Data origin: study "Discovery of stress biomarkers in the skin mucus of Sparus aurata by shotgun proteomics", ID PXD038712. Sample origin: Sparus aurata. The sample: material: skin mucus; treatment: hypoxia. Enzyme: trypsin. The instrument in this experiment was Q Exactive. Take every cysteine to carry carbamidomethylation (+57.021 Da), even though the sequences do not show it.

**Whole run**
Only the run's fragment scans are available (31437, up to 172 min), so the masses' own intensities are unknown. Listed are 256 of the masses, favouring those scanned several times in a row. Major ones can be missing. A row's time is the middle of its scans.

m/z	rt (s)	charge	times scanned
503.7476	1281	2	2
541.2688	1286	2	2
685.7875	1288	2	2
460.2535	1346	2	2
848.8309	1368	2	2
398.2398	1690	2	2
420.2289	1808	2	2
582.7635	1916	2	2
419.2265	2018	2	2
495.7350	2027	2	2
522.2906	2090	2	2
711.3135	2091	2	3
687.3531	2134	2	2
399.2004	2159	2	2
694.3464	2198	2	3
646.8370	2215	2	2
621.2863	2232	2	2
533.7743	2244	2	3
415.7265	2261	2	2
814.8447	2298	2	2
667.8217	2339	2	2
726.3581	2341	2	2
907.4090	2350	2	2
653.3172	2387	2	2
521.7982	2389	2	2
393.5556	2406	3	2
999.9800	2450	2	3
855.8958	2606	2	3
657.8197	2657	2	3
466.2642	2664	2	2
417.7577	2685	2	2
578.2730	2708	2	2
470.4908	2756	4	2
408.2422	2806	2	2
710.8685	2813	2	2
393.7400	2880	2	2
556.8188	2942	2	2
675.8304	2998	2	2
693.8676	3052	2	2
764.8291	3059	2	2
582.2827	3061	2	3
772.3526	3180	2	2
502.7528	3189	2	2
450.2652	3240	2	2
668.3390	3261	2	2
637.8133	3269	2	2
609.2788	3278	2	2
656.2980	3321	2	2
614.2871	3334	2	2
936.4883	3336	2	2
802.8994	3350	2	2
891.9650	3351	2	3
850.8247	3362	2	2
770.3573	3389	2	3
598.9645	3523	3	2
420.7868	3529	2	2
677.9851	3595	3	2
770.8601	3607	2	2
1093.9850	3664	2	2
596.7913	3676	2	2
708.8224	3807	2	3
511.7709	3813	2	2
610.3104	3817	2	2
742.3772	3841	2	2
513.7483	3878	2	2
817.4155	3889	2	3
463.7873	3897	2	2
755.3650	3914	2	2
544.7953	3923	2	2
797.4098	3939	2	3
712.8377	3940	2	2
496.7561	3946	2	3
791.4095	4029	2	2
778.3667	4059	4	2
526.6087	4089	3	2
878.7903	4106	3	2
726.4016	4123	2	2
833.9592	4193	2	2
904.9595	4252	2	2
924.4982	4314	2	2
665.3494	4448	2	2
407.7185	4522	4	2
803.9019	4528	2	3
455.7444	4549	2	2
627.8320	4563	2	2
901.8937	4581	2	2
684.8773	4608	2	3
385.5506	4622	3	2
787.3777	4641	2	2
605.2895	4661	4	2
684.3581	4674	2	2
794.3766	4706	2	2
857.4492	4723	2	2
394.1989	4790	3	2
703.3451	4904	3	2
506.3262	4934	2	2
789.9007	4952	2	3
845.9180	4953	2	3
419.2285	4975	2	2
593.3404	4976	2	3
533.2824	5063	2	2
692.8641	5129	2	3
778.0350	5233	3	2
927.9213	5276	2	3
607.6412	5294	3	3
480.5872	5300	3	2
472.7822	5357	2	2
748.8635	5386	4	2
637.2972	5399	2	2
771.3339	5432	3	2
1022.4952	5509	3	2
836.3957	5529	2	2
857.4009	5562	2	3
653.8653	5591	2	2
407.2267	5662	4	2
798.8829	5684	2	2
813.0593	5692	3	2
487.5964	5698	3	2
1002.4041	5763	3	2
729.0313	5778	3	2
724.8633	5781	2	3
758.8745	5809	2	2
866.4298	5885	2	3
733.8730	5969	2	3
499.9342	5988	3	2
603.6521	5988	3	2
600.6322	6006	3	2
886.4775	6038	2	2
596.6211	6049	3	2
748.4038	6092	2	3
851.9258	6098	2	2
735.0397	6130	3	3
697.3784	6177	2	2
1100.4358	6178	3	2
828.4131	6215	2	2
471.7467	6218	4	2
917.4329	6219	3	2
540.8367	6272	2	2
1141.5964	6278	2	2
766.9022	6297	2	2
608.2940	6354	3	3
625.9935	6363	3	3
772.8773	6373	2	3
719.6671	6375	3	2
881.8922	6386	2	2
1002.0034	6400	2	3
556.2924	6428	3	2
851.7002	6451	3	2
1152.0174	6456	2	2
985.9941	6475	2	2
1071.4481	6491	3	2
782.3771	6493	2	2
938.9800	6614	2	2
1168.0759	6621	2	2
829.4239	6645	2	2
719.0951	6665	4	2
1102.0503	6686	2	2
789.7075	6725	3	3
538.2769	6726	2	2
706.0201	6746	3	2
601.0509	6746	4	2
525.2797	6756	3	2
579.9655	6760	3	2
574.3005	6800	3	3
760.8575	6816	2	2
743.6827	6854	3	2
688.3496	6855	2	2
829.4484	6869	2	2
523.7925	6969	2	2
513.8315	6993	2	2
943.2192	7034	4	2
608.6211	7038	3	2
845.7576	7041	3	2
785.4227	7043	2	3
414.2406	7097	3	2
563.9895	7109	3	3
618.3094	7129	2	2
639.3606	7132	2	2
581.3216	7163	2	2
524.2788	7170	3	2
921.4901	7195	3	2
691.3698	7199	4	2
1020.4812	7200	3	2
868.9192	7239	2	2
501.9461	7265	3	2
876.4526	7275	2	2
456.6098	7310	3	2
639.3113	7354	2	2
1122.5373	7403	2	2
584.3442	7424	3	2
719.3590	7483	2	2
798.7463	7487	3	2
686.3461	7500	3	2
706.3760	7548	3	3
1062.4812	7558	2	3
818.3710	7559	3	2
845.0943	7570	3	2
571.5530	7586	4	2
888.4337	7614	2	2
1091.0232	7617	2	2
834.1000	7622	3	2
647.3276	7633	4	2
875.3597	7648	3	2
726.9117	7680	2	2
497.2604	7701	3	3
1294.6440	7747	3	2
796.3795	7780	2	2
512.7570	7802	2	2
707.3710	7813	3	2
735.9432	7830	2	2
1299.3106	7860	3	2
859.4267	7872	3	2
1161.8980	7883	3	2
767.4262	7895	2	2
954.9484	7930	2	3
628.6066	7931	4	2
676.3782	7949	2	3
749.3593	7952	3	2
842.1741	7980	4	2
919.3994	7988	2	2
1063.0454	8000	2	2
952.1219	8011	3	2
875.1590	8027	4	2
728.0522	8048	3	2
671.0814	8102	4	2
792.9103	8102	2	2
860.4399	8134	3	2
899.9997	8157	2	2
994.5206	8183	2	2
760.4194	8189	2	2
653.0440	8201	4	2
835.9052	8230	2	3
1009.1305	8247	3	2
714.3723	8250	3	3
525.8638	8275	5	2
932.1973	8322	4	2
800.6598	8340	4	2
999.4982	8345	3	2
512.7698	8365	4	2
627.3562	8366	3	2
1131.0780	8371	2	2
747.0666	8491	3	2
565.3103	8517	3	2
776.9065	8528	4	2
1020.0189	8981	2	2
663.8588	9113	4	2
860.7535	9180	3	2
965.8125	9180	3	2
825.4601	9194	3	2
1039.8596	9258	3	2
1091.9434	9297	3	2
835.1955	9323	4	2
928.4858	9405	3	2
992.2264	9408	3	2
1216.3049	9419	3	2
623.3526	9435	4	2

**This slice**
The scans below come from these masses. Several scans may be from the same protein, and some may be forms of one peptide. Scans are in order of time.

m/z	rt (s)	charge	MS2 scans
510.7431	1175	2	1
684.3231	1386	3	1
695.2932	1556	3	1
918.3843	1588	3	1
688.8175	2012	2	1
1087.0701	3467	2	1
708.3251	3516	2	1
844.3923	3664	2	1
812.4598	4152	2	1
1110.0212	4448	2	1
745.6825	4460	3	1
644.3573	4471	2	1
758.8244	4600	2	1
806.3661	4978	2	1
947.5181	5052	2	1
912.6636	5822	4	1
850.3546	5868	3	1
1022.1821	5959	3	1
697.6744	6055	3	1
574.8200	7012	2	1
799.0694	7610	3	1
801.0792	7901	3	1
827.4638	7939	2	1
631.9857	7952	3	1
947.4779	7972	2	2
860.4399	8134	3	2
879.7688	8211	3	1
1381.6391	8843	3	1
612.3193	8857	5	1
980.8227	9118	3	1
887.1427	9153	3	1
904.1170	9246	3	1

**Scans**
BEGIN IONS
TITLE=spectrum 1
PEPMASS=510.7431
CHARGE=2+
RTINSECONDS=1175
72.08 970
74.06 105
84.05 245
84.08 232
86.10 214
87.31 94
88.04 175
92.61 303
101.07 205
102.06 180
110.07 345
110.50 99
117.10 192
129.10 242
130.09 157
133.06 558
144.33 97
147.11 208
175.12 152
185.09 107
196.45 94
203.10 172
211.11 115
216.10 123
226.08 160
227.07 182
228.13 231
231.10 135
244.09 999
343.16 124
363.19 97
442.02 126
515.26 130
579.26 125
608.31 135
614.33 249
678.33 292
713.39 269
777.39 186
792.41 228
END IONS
Explained peaks: 175.12 y1 | 579.26 y4 | 678.33 y5 | 777.39 y6 | 244.09 b2 | 343.16 b3 | 515.26 y4-CH4SO | 614.33 y5-CH4SO | 713.39 y6-CH4SO | 226.08 b2-H2O | 227.07 b2-NH3 | 88.04 a1 | 216.10 a2 | 72.08 imm V | 84.05 imm E-H2O | 101.07 imm Q | 102.06 imm E
Peptide: DQVVEM[+15.9949]QR (prob. 0.99)

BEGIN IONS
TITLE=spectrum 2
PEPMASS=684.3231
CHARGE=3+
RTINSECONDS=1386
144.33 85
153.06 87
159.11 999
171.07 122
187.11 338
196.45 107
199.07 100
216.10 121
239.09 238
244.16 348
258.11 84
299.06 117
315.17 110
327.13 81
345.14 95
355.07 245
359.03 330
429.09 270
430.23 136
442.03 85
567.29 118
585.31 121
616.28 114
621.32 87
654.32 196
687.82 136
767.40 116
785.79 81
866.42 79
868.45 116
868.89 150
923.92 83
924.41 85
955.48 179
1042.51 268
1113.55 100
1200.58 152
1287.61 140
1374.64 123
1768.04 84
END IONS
Explained peaks: 244.16 y2 | 430.23 y4 | 567.29 y5 | 654.32 y6 | 767.40 y7 | 868.45 y8 | 955.48 y9 | 1042.51 y10 | 1113.55 y11 | 1200.58 y12 | 1287.61 y13 | 1374.64 y14 | 687.82 y14++ | 868.89 y18++ | 187.11 b2 | 315.17 b3 | 923.92 y19-H2O++ | 924.41 y19-NH3++ | 159.11 a2 | 216.10 int(QS)
Peptide: SVQSSSTSSSASSTLSHGEPK (prob. 0.99)

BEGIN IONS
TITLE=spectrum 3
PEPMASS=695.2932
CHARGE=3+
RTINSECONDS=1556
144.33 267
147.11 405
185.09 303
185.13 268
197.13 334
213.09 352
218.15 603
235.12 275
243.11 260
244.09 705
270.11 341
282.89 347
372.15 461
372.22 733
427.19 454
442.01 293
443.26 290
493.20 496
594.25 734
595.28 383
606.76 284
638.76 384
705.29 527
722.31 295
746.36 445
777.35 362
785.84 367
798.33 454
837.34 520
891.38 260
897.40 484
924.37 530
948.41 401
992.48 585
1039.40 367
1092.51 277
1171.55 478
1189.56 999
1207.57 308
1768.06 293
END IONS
Explained peaks: 147.11 y1 | 218.15 y2 | 493.20 y4 | 594.25 y5 | 722.31 y6 | 837.34 y7 | 924.37 y8 | 1039.40 y9 | 244.09 b3 | 777.35 b8 | 891.38 b9 | 948.41 b10 | 705.29 y6-NH3 | 270.11 int(GPD)
Peptide: GGEEPHGLNGPDSDQTCDAK (prob. 0.99)

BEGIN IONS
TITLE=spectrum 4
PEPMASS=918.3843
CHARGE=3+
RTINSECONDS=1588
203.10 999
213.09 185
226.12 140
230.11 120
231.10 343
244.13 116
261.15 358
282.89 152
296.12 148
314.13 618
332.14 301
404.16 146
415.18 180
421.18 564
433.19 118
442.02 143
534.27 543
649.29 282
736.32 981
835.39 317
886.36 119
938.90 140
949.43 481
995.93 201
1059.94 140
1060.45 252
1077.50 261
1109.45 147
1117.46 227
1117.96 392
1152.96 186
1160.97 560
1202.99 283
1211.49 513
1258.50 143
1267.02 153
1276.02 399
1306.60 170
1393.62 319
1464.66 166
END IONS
Explained peaks: 261.15 y2 | 421.18 y3 | 534.27 y4 | 649.29 y5 | 736.32 y6 | 835.39 y7 | 949.43 y8 | 1077.50 y9 | 1306.60 y11 | 1393.62 y12 | 1464.66 y13 | 1059.94 y18++ | 1117.46 y19++ | 1160.97 y20++ | 1211.49 y21++ | 1276.02 y22++ | 203.10 b2 | 332.14 b3 | 433.19 b4 | 244.13 y2-NH3 | 404.16 y3-NH3 | 1202.99 y21-NH3++ | 1267.02 y22-H2O++ | 314.13 b3-H2O | 415.18 b4-H2O | 213.09 int(TE-H2O) | 230.11 int(TQ) | 231.10 int(TE) | 1060.45 y18++ iso1 | 1117.96 y19++ iso1
Peptide: TTETSDENCNHASTQQNVSDLCNK (prob. 0.99)

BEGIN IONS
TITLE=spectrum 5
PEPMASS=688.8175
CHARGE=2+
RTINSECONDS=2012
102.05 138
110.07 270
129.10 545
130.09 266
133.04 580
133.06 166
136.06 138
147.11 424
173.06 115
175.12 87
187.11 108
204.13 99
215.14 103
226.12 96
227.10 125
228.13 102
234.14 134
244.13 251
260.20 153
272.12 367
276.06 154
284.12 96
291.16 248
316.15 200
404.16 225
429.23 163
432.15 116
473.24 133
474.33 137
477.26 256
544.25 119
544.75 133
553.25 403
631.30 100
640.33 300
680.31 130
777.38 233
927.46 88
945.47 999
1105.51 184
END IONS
Explained peaks: 147.11 y1 | 260.20 y2 | 631.30 y10++ | 276.06 b2 | 129.10 y1-H2O | 130.09 y1-NH3 | 680.31 parent-NH3++ | 102.05 imm E | 110.07 imm H | 133.04 imm C(cam)
Peptide: DCVEAYQNHLK (prob. 0.90)

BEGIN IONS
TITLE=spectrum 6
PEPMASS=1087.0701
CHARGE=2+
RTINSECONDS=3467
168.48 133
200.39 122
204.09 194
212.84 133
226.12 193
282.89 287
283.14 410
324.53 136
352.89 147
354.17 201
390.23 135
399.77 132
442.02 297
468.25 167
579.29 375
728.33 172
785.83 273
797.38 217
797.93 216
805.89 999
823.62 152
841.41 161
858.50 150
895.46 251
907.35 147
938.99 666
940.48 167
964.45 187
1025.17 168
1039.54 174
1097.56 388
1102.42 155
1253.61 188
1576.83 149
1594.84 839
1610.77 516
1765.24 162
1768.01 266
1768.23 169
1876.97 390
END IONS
Explained peaks: 390.23 y4 | 895.46 y9 | 1097.56 y11 | 1594.84 y16 | 797.93 y16++ | 1876.97 y19 | 938.99 y19++ | 579.29 b6 | 1576.83 y16-H2O | 283.14 int(QPG)
Peptide: APQPGQPSTLVTTTTTTTTAAK (prob. 0.60)

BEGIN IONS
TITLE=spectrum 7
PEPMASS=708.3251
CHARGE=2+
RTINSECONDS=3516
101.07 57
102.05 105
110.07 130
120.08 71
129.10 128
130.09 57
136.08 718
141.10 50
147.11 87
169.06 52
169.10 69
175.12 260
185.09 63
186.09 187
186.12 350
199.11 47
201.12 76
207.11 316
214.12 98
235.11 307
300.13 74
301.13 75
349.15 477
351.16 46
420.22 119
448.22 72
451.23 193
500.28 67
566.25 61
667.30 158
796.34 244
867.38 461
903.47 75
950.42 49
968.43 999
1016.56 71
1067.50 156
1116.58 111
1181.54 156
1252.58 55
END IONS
Explained peaks: 175.12 y1 | 451.23 y3 | 566.25 y4 | 667.30 y5 | 796.34 y6 | 867.38 y7 | 968.43 y8 | 1067.50 y9 | 1181.54 y10 | 1252.58 y11 | 235.11 b2 | 349.15 b3 | 448.22 b4 | 950.42 y8-H2O | 207.11 a2 | 420.22 a4 | 186.09 int(AN) | 186.12 int(NV-CO) | 201.12 int(VT) | 214.12 int(NV) | 102.05 imm E | 120.08 imm F | 136.08 imm Y
Peptide: YANVTAETDFER (prob. 0.99)

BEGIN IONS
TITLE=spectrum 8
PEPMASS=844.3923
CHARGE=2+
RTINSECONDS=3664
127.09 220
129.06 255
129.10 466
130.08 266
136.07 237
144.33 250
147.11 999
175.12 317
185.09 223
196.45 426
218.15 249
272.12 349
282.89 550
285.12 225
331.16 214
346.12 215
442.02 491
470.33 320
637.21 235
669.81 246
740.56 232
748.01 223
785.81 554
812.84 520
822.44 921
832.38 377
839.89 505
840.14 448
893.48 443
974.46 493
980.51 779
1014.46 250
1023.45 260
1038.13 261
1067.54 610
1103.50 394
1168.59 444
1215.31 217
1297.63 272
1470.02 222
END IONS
Explained peaks: 175.12 y1 | 822.44 y8 | 893.48 y9 | 980.51 y10 | 1067.54 y11 | 1168.59 y12 | 1297.63 y13 | 346.12 int(SEE)
Peptide: SSSEETSSAGSSFVGLR (prob. 0.90)

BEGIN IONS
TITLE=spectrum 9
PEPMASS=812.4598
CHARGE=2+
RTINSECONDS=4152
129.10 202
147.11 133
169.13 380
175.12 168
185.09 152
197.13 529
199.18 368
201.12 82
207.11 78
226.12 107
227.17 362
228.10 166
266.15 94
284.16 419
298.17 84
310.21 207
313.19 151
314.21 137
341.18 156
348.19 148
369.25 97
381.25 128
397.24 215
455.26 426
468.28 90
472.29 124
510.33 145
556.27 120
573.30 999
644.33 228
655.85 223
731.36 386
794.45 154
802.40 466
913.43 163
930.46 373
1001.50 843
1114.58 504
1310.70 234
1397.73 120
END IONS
Explained peaks: 147.11 y1 | 348.19 y3 | 573.30 y5 | 644.33 y6 | 731.36 y7 | 802.40 y8 | 930.46 y9 | 1001.50 y10 | 1114.58 y11 | 1310.70 y13 | 655.85 y13++ | 1397.73 y14 | 227.17 b2 | 314.21 b3 | 510.33 b5 | 129.10 y1-H2O | 556.27 y5-NH3 | 913.43 y9-NH3 | 199.18 a2 | 169.13 int(PV-CO) | 185.09 int(SP) | 197.13 int(PV) | 201.12 int(LS) | 226.12 int(PQ) | 266.15 int(SPV-H2O) | 284.16 int(SPV) | 298.17 int(LSP) | 310.21 int(PVI) | 313.19 int(IAQ) | 381.25 int(PVIA) | 397.24 int(LSPV)
Peptide: LLSPVIAQASAPQSNK (prob. 0.99)

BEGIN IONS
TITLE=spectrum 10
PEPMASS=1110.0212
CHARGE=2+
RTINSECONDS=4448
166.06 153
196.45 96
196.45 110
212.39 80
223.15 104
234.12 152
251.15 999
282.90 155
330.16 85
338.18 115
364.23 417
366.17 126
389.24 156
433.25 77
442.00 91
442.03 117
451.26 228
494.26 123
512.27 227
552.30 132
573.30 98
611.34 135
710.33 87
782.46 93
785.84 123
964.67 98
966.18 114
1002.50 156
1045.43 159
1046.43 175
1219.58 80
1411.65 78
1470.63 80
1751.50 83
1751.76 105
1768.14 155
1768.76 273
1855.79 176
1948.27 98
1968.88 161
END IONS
Explained peaks: 389.24 y3 | 552.30 y4 | 1470.63 y12 | 1768.76 y15 | 1855.79 y16 | 1968.88 y17 | 251.15 b2 | 364.23 b3 | 451.26 b4 | 1751.76 y15-NH3 | 433.25 b4-H2O | 223.15 a2 | 338.18 int(HIS)
Peptide: LHISPSNMTNQNTNDYLEK (prob. 0.90)

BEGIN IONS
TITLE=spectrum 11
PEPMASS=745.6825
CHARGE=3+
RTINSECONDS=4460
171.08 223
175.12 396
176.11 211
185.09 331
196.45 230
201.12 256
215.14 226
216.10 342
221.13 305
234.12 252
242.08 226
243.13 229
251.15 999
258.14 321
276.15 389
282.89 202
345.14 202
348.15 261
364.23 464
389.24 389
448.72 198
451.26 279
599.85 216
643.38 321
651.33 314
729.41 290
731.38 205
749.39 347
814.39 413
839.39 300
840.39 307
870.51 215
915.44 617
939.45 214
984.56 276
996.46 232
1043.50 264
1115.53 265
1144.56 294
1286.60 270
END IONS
Against scan 10, the neutral mass is about 16.00 Da heavier. Shared peaks include that scan's b2, b3, b4 and y3.
Explained peaks: 276.15 y2 | 389.24 y3 | 996.46 y8 | 251.15 b2 | 364.23 b3 | 451.26 b4 | 749.39 b7 | 448.72 b8++ | 258.14 y2-H2O | 731.38 b7-H2O
Peptide: LHISPSNM[+15.9949]TNQNTNDYLEK (prob. 0.90)
Apparently also in the isolation window: GSDSTQTYFDIEK, charge 2, m/z 745.84; its peaks: 651.33 y5 | 814.39 y6 | 915.44 y7 | 1043.50 y8

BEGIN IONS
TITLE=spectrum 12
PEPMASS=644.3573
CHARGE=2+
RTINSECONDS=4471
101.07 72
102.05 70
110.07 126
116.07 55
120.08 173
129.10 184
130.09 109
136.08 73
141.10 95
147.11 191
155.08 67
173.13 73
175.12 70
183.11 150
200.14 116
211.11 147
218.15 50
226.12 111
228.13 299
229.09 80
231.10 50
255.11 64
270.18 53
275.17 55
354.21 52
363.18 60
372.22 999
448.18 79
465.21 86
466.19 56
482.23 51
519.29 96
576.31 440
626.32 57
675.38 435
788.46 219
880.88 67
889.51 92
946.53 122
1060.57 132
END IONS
Explained peaks: 147.11 y1 | 218.15 y2 | 275.17 y3 | 372.22 y4 | 519.29 y5 | 576.31 y6 | 675.38 y7 | 788.46 y8 | 889.51 y9 | 946.53 y10 | 1060.57 y11 | 228.13 b2 | 129.10 y1-H2O | 130.09 y1-NH3 | 354.21 y4-H2O | 211.11 b2-NH3 | 482.23 b5-H2O | 200.14 a2 | 155.08 int(PG) | 226.12 int(PGA) | 229.09 int(NN) | 270.18 int(IVG) | 120.08 imm F
Peptide: LNNGTIVGFPGAK (prob. 0.99)

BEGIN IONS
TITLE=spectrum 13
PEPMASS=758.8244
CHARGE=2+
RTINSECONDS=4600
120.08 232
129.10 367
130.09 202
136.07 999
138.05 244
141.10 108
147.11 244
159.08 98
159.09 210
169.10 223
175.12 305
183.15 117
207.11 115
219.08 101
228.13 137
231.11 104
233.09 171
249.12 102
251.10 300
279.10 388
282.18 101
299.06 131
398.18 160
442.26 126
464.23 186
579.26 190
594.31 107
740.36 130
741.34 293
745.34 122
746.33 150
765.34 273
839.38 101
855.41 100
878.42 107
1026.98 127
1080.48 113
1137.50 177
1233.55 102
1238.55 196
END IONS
Explained peaks: 147.11 y1 | 464.23 y4 | 579.26 y5 | 765.34 y6 | 878.42 y7 | 1080.48 y9 | 1137.50 y10 | 1238.55 y11 | 279.10 b2 | 129.10 y1-H2O | 130.09 y1-NH3 | 251.10 a2 | 159.08 int(TG) | 136.07 imm Y | 159.09 imm W
Peptide: YDTGSDLWDTSEK (prob. 0.99)

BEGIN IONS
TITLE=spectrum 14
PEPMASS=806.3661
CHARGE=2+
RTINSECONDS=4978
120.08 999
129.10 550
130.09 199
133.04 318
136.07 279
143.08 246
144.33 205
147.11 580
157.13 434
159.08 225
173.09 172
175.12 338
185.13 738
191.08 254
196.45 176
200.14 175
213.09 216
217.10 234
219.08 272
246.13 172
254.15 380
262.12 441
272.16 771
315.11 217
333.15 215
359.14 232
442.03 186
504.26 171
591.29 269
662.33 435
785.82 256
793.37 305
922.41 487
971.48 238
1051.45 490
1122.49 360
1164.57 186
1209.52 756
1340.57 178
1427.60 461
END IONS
Explained peaks: 147.11 y1 | 504.26 y4 | 591.29 y5 | 662.33 y6 | 793.37 y7 | 922.41 y8 | 1051.45 y9 | 1122.49 y10 | 1209.52 y11 | 1340.57 y12 | 1427.60 y13 | 185.13 b2 | 272.16 b3 | 129.10 y1-H2O | 130.09 y1-NH3 | 254.15 b3-H2O | 157.13 a2 | 159.08 int(AS) | 191.08 int(SM-CO) | 219.08 int(SM)
Peptide: IASMSAEEMASDELK (prob. 0.99)

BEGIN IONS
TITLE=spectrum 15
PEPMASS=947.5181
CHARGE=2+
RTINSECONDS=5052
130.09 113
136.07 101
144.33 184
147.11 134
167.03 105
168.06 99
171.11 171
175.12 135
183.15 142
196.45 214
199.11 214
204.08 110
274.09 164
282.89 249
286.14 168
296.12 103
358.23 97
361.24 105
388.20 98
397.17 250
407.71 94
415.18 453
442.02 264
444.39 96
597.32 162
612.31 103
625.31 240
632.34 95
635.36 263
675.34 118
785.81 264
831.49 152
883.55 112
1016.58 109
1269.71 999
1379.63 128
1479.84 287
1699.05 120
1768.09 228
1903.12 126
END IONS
Explained peaks: 147.11 y1 | 361.24 y3 | 831.49 y7 | 1269.71 y11 | 635.36 y11++ | 1479.84 y13 | 199.11 b2 | 286.14 b3 | 415.18 b4 | 625.31 b6 | 130.09 y1-NH3 | 397.17 b4-H2O | 171.11 a2 | 597.32 a6
Peptide: TPSEPIPVQNTQQLTLK (prob. 0.90)

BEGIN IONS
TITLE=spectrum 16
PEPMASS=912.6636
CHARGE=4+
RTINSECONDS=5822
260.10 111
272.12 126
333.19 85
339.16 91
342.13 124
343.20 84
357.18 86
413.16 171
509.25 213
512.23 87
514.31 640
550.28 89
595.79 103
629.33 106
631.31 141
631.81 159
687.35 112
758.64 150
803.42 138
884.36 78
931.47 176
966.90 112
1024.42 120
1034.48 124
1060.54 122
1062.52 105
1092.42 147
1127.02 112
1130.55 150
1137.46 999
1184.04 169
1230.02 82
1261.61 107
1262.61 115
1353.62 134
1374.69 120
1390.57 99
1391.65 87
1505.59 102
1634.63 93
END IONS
Explained peaks: 514.31 y4 | 629.33 y5 | 1390.57 y12 | 1505.59 y13 | 1634.63 y14 | 966.90 y17++ | 1024.42 y18++ | 1137.46 y20++ | 758.64 y20+++ | 550.28 b5 | 803.42 b8 | 931.47 b9 | 1062.52 b10 | 595.79 b11++ | 1261.61 b12 | 631.31 b12++ | 1374.69 b13 | 260.10 int(QM) | 339.16 int(VQE-H2O) | 342.13 int(PED) | 357.18 int(VQE) | 413.16 int(PEDA) | 512.23 int(PEDAV) | 631.81 b12++ iso1 | 1262.61 b12 iso1
Peptide: MLPHAPGVQMQAIPEDAVQEDSGDEEEDDPNKR (prob. 0.90)

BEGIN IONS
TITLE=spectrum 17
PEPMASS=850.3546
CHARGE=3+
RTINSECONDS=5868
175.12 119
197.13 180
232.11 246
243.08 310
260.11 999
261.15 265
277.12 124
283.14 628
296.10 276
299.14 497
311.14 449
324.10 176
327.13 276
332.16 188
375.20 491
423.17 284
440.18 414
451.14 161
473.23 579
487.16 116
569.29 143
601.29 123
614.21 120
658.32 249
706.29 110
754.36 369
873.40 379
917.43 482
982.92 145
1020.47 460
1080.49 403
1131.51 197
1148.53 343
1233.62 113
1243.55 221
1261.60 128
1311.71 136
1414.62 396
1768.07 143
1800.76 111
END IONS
Explained peaks: 375.20 y3 | 569.29 y5 | 754.36 y7 | 917.43 y8 | 1080.49 y9 | 1243.55 y10 | 1414.62 y12 | 1800.76 y16 | 260.11 b2 | 423.17 b3 | 232.11 a2 | 451.14 int(YDGD) | 487.16 int(CYY)
Peptide: VCYYYDGDVGNYYYGQGHPMK (prob. 0.99)

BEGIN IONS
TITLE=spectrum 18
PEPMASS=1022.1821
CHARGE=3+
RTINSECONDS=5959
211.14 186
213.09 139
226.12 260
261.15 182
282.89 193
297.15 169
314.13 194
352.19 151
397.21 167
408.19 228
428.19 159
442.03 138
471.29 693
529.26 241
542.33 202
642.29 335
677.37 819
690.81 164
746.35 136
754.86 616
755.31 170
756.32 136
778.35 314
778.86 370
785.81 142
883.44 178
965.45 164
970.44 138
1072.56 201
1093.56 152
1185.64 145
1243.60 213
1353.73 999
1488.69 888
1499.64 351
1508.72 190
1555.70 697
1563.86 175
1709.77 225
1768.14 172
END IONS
Explained peaks: none made
Peptide: unidentified
A peptide near this m/z would explain some peaks: DTPSESKPPASTDGEPIPAIDTNSLAPINK, charge 3, m/z 1021.51; its peaks: 261.15 y2 | 314.13 b3 | 471.29 y4 | 542.33 y5 | 1072.56 y10 | 1185.64 y11 | 1499.64 b15

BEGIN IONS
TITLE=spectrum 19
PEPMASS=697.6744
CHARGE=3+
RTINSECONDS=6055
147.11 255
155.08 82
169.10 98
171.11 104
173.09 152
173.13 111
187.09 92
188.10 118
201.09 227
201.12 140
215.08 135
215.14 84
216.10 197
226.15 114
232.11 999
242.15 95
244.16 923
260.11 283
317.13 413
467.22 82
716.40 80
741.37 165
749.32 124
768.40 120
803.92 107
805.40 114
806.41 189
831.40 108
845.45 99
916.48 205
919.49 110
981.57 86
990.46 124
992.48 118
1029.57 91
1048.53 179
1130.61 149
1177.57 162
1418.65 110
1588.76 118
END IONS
Explained peaks: 147.11 y1 | 244.16 y2 | 741.37 y7 | 992.48 y9 | 831.40 y16++ | 260.11 b2 | 317.13 b3 | 226.15 y2-H2O | 232.11 a2 | 171.11 int(GI) | 173.09 int(AE-CO) | 201.09 int(AE) | 242.15 int(GIA)
Peptide: CVGIAEIDGAIHNPDGIDPK (prob. 0.90)

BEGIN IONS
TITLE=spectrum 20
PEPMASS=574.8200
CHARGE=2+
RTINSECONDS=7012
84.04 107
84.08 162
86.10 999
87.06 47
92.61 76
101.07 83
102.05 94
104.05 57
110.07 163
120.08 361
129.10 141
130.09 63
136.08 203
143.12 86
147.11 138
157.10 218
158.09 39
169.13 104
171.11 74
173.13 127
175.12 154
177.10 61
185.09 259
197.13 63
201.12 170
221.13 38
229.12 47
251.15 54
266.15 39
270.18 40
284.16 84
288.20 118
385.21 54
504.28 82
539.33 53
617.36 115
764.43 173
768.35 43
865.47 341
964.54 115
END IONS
Explained peaks: 175.12 y1 | 288.20 y2 | 504.28 y4 | 617.36 y5 | 764.43 y6 | 865.47 y7 | 964.54 y8 | 185.09 b2 | 284.16 b3 | 385.21 b4 | 158.09 y1-NH3 | 266.15 b3-H2O | 157.10 a2 | 169.13 int(PV-CO) | 173.13 int(VT-CO) | 197.13 int(PV) | 201.12 int(VT) | 84.04 imm E-H2O | 86.10 imm L/I | 102.05 imm E | 120.08 imm F
Peptide: SPVTFLSELR (prob. 0.99)

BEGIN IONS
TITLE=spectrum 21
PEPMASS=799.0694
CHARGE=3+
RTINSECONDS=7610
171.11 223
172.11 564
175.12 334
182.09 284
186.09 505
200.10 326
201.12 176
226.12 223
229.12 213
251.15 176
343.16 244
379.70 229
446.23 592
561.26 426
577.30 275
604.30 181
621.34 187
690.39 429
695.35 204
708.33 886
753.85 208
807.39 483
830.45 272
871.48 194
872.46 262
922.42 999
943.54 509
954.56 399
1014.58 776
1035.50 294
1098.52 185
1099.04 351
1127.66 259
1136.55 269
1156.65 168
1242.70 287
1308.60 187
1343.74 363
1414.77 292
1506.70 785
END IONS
Explained peaks: 175.12 y1 | 446.23 y4 | 561.26 y5 | 708.33 y6 | 807.39 y7 | 922.42 y8 | 1035.50 y9 | 1136.55 y10 | 1308.60 y12 | 1506.70 y14 | 753.85 y14++ | 200.10 b2 | 182.09 b2-H2O | 621.34 b6-H2O | 379.70 b7-H2O++ | 871.48 b8-H2O | 872.46 b8-NH3 | 172.11 a2 | 201.12 int(LD-CO) | 226.12 int(PQ) | 229.12 int(LD) | 251.15 int(IH) | 577.30 int(PQTIH) | 690.39 int(PQTIHL)
Peptide: QAPQTIHLPTGDTLDVFDAAER (prob. 0.99)

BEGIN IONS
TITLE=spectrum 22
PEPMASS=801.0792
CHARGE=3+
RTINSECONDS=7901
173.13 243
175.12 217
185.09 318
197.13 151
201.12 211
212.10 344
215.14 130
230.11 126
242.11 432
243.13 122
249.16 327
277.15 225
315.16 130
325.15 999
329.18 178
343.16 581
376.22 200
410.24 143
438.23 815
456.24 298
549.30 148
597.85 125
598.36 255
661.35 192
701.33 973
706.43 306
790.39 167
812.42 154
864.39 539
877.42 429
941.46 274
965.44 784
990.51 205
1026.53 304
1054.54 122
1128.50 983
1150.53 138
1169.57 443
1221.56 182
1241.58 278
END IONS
Explained peaks: 376.22 y3 | 661.35 y6 | 790.39 y7 | 877.42 y8 | 990.51 y9 | 812.42 b7 | 941.46 b8 | 1054.54 b9 | 1169.57 b10 | 242.11 b4-NH3++ | 201.12 a2
Peptide: EVRDQLAELDLELSEGDITQK (prob. 0.90)

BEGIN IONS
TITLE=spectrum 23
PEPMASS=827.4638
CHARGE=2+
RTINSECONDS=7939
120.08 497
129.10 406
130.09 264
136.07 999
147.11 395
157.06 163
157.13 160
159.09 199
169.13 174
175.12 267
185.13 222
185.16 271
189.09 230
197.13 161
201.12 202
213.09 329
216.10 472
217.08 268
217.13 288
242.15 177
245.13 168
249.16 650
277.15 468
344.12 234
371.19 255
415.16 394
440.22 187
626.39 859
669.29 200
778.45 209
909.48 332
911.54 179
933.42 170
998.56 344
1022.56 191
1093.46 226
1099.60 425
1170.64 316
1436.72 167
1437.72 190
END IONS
Explained peaks: 175.12 y1 | 626.39 y5 | 998.56 y9 | 1099.60 y10 | 1170.64 y11 | 185.13 b2 | 242.15 b3 | 371.19 b4 | 157.13 a2
Peptide: ALGELATSGLDPLQIR (prob. 0.99)

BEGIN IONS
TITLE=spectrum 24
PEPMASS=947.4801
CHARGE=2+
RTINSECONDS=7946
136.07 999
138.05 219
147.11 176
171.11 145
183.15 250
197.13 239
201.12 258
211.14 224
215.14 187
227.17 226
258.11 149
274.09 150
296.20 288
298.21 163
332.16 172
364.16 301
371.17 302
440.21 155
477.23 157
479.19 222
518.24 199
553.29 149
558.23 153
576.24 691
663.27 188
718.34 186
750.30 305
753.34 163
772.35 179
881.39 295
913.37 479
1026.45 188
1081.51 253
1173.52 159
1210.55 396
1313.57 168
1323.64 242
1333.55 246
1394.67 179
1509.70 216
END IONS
Explained peaks: 147.11 y1 | 477.23 y4 | 753.34 y6 | 881.39 y7 | 1081.51 y9 | 1210.55 y10 | 1323.64 y11 | 1394.67 y12 | 1509.70 y13 | 215.14 b2 | 197.13 b2-H2O | 296.20 b3-H2O | 553.29 b6-H2O | 258.11 int(ADA)
Peptide: LTVADALETVQFEDSQK (prob. 0.99)

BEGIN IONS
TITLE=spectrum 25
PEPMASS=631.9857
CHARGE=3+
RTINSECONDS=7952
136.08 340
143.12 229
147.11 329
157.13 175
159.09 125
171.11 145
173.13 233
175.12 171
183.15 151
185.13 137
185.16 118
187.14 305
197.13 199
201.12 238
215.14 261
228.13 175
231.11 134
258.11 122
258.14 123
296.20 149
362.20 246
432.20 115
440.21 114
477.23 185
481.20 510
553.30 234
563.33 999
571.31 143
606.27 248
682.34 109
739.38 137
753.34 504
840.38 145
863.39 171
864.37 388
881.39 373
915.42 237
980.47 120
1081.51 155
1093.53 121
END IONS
The same neutral mass as scan 24, in a different charge state and at about the same time. Recurring here: that scan's b2, y1, y4, y6, y7 and y9.
Explained peaks: 147.11 y1 | 362.20 y3 | 477.23 y4 | 606.27 y5 | 753.34 y6 | 881.39 y7 | 980.47 y8 | 1081.51 y9 | 215.14 b2 | 571.31 b6 | 258.14 y2-NH3 | 863.39 y7-H2O | 864.37 y7-NH3 | 432.20 y7-H2O++ | 197.13 b2-H2O | 296.20 b3-H2O | 553.30 b6-H2O | 187.14 a2 | 143.12 int(VA-CO) | 157.13 int(AL-CO) | 171.11 int(VA) | 173.13 int(TV-CO) | 185.13 int(AL) | 201.12 int(TV) | 228.13 int(VQ) | 258.11 int(ADA)
Peptide: LTVADALETVQFEDSQK (prob. 0.99)

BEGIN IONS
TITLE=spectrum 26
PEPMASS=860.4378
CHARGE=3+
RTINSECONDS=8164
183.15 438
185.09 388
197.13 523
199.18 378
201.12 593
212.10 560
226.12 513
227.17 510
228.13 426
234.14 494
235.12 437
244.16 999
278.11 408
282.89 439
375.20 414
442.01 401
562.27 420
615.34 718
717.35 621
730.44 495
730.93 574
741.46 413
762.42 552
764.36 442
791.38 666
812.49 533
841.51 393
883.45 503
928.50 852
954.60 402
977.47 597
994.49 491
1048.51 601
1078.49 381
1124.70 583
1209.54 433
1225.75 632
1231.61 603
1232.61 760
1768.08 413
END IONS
Explained peaks: 791.38 y7 | 977.47 y9 | 1048.51 y10 | 762.42 b7
Peptide: IVNGHIQPNLGDLCASVAETLDDK (prob. 0.60)

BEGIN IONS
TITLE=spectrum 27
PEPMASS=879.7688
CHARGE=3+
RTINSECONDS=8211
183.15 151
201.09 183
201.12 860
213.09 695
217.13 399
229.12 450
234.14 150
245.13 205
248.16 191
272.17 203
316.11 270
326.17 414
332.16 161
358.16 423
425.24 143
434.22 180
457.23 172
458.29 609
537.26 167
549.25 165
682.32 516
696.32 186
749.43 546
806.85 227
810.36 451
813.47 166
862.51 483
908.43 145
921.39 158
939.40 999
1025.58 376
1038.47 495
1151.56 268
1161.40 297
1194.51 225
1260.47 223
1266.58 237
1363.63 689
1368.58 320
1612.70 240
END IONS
Explained peaks: 537.26 y4 | 908.43 y7 | 1194.51 y10 | 1368.58 y12 | 1612.70 y14 | 806.85 y14++ | 749.43 b7 | 862.51 b8 | 1025.58 b9 | 217.13 b4-H2O++ | 332.16 int(PFS)
Peptide: VLHTVQALYPFSSGNDEELNFEK (prob. 0.90)
Apparently also in the isolation window: EEIAEEEDDDVPDLVENFDEASK, charge 3, m/z 879.71; its peaks: 234.14 y2 | 434.22 y4 | 549.25 y5 | 696.32 y6 | 810.36 y7 | 939.40 y8 | 1038.47 y9 | 1151.56 y10 | 1266.58 y11 | 1363.63 y12

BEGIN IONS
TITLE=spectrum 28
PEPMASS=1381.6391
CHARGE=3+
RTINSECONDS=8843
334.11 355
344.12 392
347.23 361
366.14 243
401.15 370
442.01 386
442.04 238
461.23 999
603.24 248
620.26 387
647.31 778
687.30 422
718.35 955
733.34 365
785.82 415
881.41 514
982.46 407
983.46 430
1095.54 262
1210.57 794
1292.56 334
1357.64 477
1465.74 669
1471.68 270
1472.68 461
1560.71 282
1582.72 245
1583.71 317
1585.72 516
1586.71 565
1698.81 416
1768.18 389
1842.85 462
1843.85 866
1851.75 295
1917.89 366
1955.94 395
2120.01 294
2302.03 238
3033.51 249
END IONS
Explained peaks: 461.23 y4 | 647.31 y5 | 718.35 y6 | 881.41 y7 | 982.46 y8 | 1095.54 y9 | 1210.57 y10 | 1357.64 y11 | 1471.68 y12 | 1585.72 y13 | 1698.81 y14 | 1842.85 y16 | 1955.94 y17 | 620.26 b6 | 733.34 b7 | 1582.72 b15 | 1917.89 y34-NH3++ | 603.24 b6-NH3 | 344.12 int(PDM) | 401.15 int(PMGD) | 983.46 y8 iso1 | 1472.68 y12 iso1 | 1583.71 b15 iso1 | 1586.71 y13 iso1 | 1843.85 y16 iso1
Peptide: FSGDNVIYKPMGDSAPDMVYLGSLNNFDLTYAWAQDK (prob. 0.90)

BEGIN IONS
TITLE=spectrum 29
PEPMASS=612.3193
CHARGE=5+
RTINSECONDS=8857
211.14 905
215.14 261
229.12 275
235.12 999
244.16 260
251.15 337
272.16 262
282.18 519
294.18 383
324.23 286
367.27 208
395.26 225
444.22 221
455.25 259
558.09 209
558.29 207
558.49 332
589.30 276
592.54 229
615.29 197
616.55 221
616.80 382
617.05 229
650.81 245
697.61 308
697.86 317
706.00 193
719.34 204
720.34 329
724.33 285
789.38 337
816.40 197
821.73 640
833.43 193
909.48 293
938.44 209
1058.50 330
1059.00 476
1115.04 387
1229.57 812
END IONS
Explained peaks: 294.18 y2 | 938.44 y8 | 1229.57 y11 | 615.29 y11++ | 650.81 y12++ | 719.34 y13++ | 1058.50 y19++ | 706.00 y19+++ | 1115.04 y20++ | 789.38 y21+++ | 821.73 y22+++ | 558.09 y25^5 | 272.16 b3 | 244.16 a3 | 282.18 int(IAP) | 324.23 int(PIL) | 395.26 int(IAPI) | 558.29 y25^5 iso1 | 558.49 y25^5 iso2 | 1059.00 y19++ iso1
Peptide: SIAPILPHLAEEVHLHAPGHDEEGTLFK (prob. 0.90)

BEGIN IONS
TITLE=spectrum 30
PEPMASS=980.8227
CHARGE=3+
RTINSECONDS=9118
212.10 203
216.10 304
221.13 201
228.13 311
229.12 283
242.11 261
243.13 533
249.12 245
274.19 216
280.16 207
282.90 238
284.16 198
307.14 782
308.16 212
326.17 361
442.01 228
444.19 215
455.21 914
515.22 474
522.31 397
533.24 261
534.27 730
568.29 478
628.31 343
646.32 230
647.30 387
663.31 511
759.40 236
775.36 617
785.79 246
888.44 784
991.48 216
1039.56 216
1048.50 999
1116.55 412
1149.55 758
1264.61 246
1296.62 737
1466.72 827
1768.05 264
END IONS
Explained peaks: 307.14 y2 | 534.27 y5 | 663.31 y6 | 991.48 y9 | 1048.50 y10 | 1149.55 y11 | 1296.62 y12 | 1466.72 y14 | 533.24 b6 | 646.32 b7 | 759.40 b8 | 242.11 b3-H2O | 444.19 b5-H2O | 515.22 b6-H2O | 628.31 b7-H2O | 216.10 int(SQ) | 221.13 int(FT-CO) | 228.13 int(GGI) | 243.13 int(EL) | 249.12 int(FT)
Peptide: TASMAALLGTELESVGLFTGSQLEGGICK (prob. 0.90)

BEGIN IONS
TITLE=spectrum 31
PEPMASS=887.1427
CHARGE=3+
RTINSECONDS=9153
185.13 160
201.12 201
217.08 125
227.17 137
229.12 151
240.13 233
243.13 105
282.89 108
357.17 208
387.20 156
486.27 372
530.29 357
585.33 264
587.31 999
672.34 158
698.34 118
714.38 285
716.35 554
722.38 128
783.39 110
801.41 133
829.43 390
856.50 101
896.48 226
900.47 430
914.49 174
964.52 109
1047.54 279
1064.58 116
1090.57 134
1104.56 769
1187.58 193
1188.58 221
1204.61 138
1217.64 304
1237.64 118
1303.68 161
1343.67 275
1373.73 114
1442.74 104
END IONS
Explained peaks: none made
Peptide: none found

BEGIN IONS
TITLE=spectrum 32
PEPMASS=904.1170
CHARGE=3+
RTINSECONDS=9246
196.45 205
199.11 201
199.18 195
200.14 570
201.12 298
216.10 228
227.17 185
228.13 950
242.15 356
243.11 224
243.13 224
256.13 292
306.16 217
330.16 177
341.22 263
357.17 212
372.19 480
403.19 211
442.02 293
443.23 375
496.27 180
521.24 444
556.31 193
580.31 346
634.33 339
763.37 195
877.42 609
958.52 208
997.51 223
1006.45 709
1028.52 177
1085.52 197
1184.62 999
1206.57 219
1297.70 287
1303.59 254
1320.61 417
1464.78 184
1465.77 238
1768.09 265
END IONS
Explained peaks: none made
Peptide: no confident match

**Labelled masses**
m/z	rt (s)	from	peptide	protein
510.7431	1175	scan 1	DQVVEM[+15.9949]QR	fga
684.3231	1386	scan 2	SVQSSSTSSSASSTLSHGEPK	a variant or close relative of dip2bb
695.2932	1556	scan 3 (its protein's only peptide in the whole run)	GGEEPHGLNGPDSDQTCDAK	azi2 (rests on one peptide)
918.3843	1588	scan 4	TTETSDENCNHASTQQNVSDLCNK	Eukaryotic translation initiation factor 2-alpha kinase 2 (A0A671VI25)
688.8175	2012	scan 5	DCVEAYQNHLK	fga
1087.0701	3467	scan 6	APQPGQPSTLVTTTTTTTTAAK (uncertain)	a variant or close relative of CNOT1, if the peptide is right
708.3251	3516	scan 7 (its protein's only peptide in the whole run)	YANVTAETDFER	ACLY (rests on one peptide)
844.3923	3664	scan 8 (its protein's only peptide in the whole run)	SSSEETSSAGSSFVGLR	TP53BP1 (rests on one peptide)
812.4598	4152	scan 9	LLSPVIAQASAPQSNK	NUP93
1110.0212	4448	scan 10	LHISPSNMTNQNTNDYLEK	HDAC1
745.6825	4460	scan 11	LHISPSNM[+15.9949]TNQNTNDYLEK	HDAC1
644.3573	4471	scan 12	LNNGTIVGFPGAK	GLUD2
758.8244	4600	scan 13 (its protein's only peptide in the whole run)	YDTGSDLWDTSEK	INPP5B (rests on one peptide)
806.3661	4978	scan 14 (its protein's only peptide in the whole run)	IASMSAEEMASDELK	tcea3 (rests on one peptide)
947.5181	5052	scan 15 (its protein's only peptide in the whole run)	TPSEPIPVQNTQQLTLK	INTS7 (rests on one peptide)
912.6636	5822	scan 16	MLPHAPGVQMQAIPEDAVQEDSGDEEEDDPNKR	HDAC1
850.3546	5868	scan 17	VCYYYDGDVGNYYYGQGHPMK	HDAC1
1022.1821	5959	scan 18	unassigned	-
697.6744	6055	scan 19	CVGIAEIDGAIHNPDGIDPK	GLUD2
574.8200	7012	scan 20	SPVTFLSELR	CNOT1
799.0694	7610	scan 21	QAPQTIHLPTGDTLDVFDAAER	ACO1
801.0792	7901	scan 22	EVRDQLAELDLELSEGDITQK	dip2bb
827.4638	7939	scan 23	ALGELATSGLDPLQIR	IARS2
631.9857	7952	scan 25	LTVADALETVQFEDSQK	a variant or close relative of PRKAR1A
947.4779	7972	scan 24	LTVADALETVQFEDSQK	a variant or close relative of PRKAR1A
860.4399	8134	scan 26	IVNGHIQPNLGDLCASVAETLDDK (uncertain)	NUP93, if the peptide is right
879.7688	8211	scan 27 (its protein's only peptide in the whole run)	VLHTVQALYPFSSGNDEELNFEK	NCK1 (rests on one peptide)
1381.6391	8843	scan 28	FSGDNVIYKPMGDSAPDMVYLGSLNNFDLTYAWAQDK	ERP44
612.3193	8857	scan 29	SIAPILPHLAEEVHLHAPGHDEEGTLFK	IARS2
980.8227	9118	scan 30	TASMAALLGTELESVGLFTGSQLEGGICK	IARS2
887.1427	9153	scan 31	unassigned	-
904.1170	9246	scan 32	unassigned	-

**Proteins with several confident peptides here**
- Scans 1 and 5: 2 peptides of Fibrinogen alpha chain (fga, A0A671UFZ0). These scans cover residues 187-194 and 488-498 of its 723 residues.
- Scans 2 and 22: 2 peptides of Disco-interacting protein 2 homolog B-A-like (dip2bb, A0A671XUD7) or of its close relatives.
- Scans 10, 11, 16 and 17: 3 peptides of Histone deacetylase 1 (HDAC1, A0A671WHX6). These scans cover residues 12-32, 344-362 and 373-405 of its 490 residues.
- Scans 12 and 19: 2 peptides of glutamate dehydrogenase [NAD(P)(+)] (GLUD2, A0A671YX47). These scans cover residues 311-330 and 337-349 of its 542 residues.
- Scans 23, 29 and 30: 3 peptides of Isoleucine--tRNA ligase, mitochondrial (IARS2, A0A671VXN5). These scans cover residues 164-179, 335-363 and 857-884 of its 1037 residues.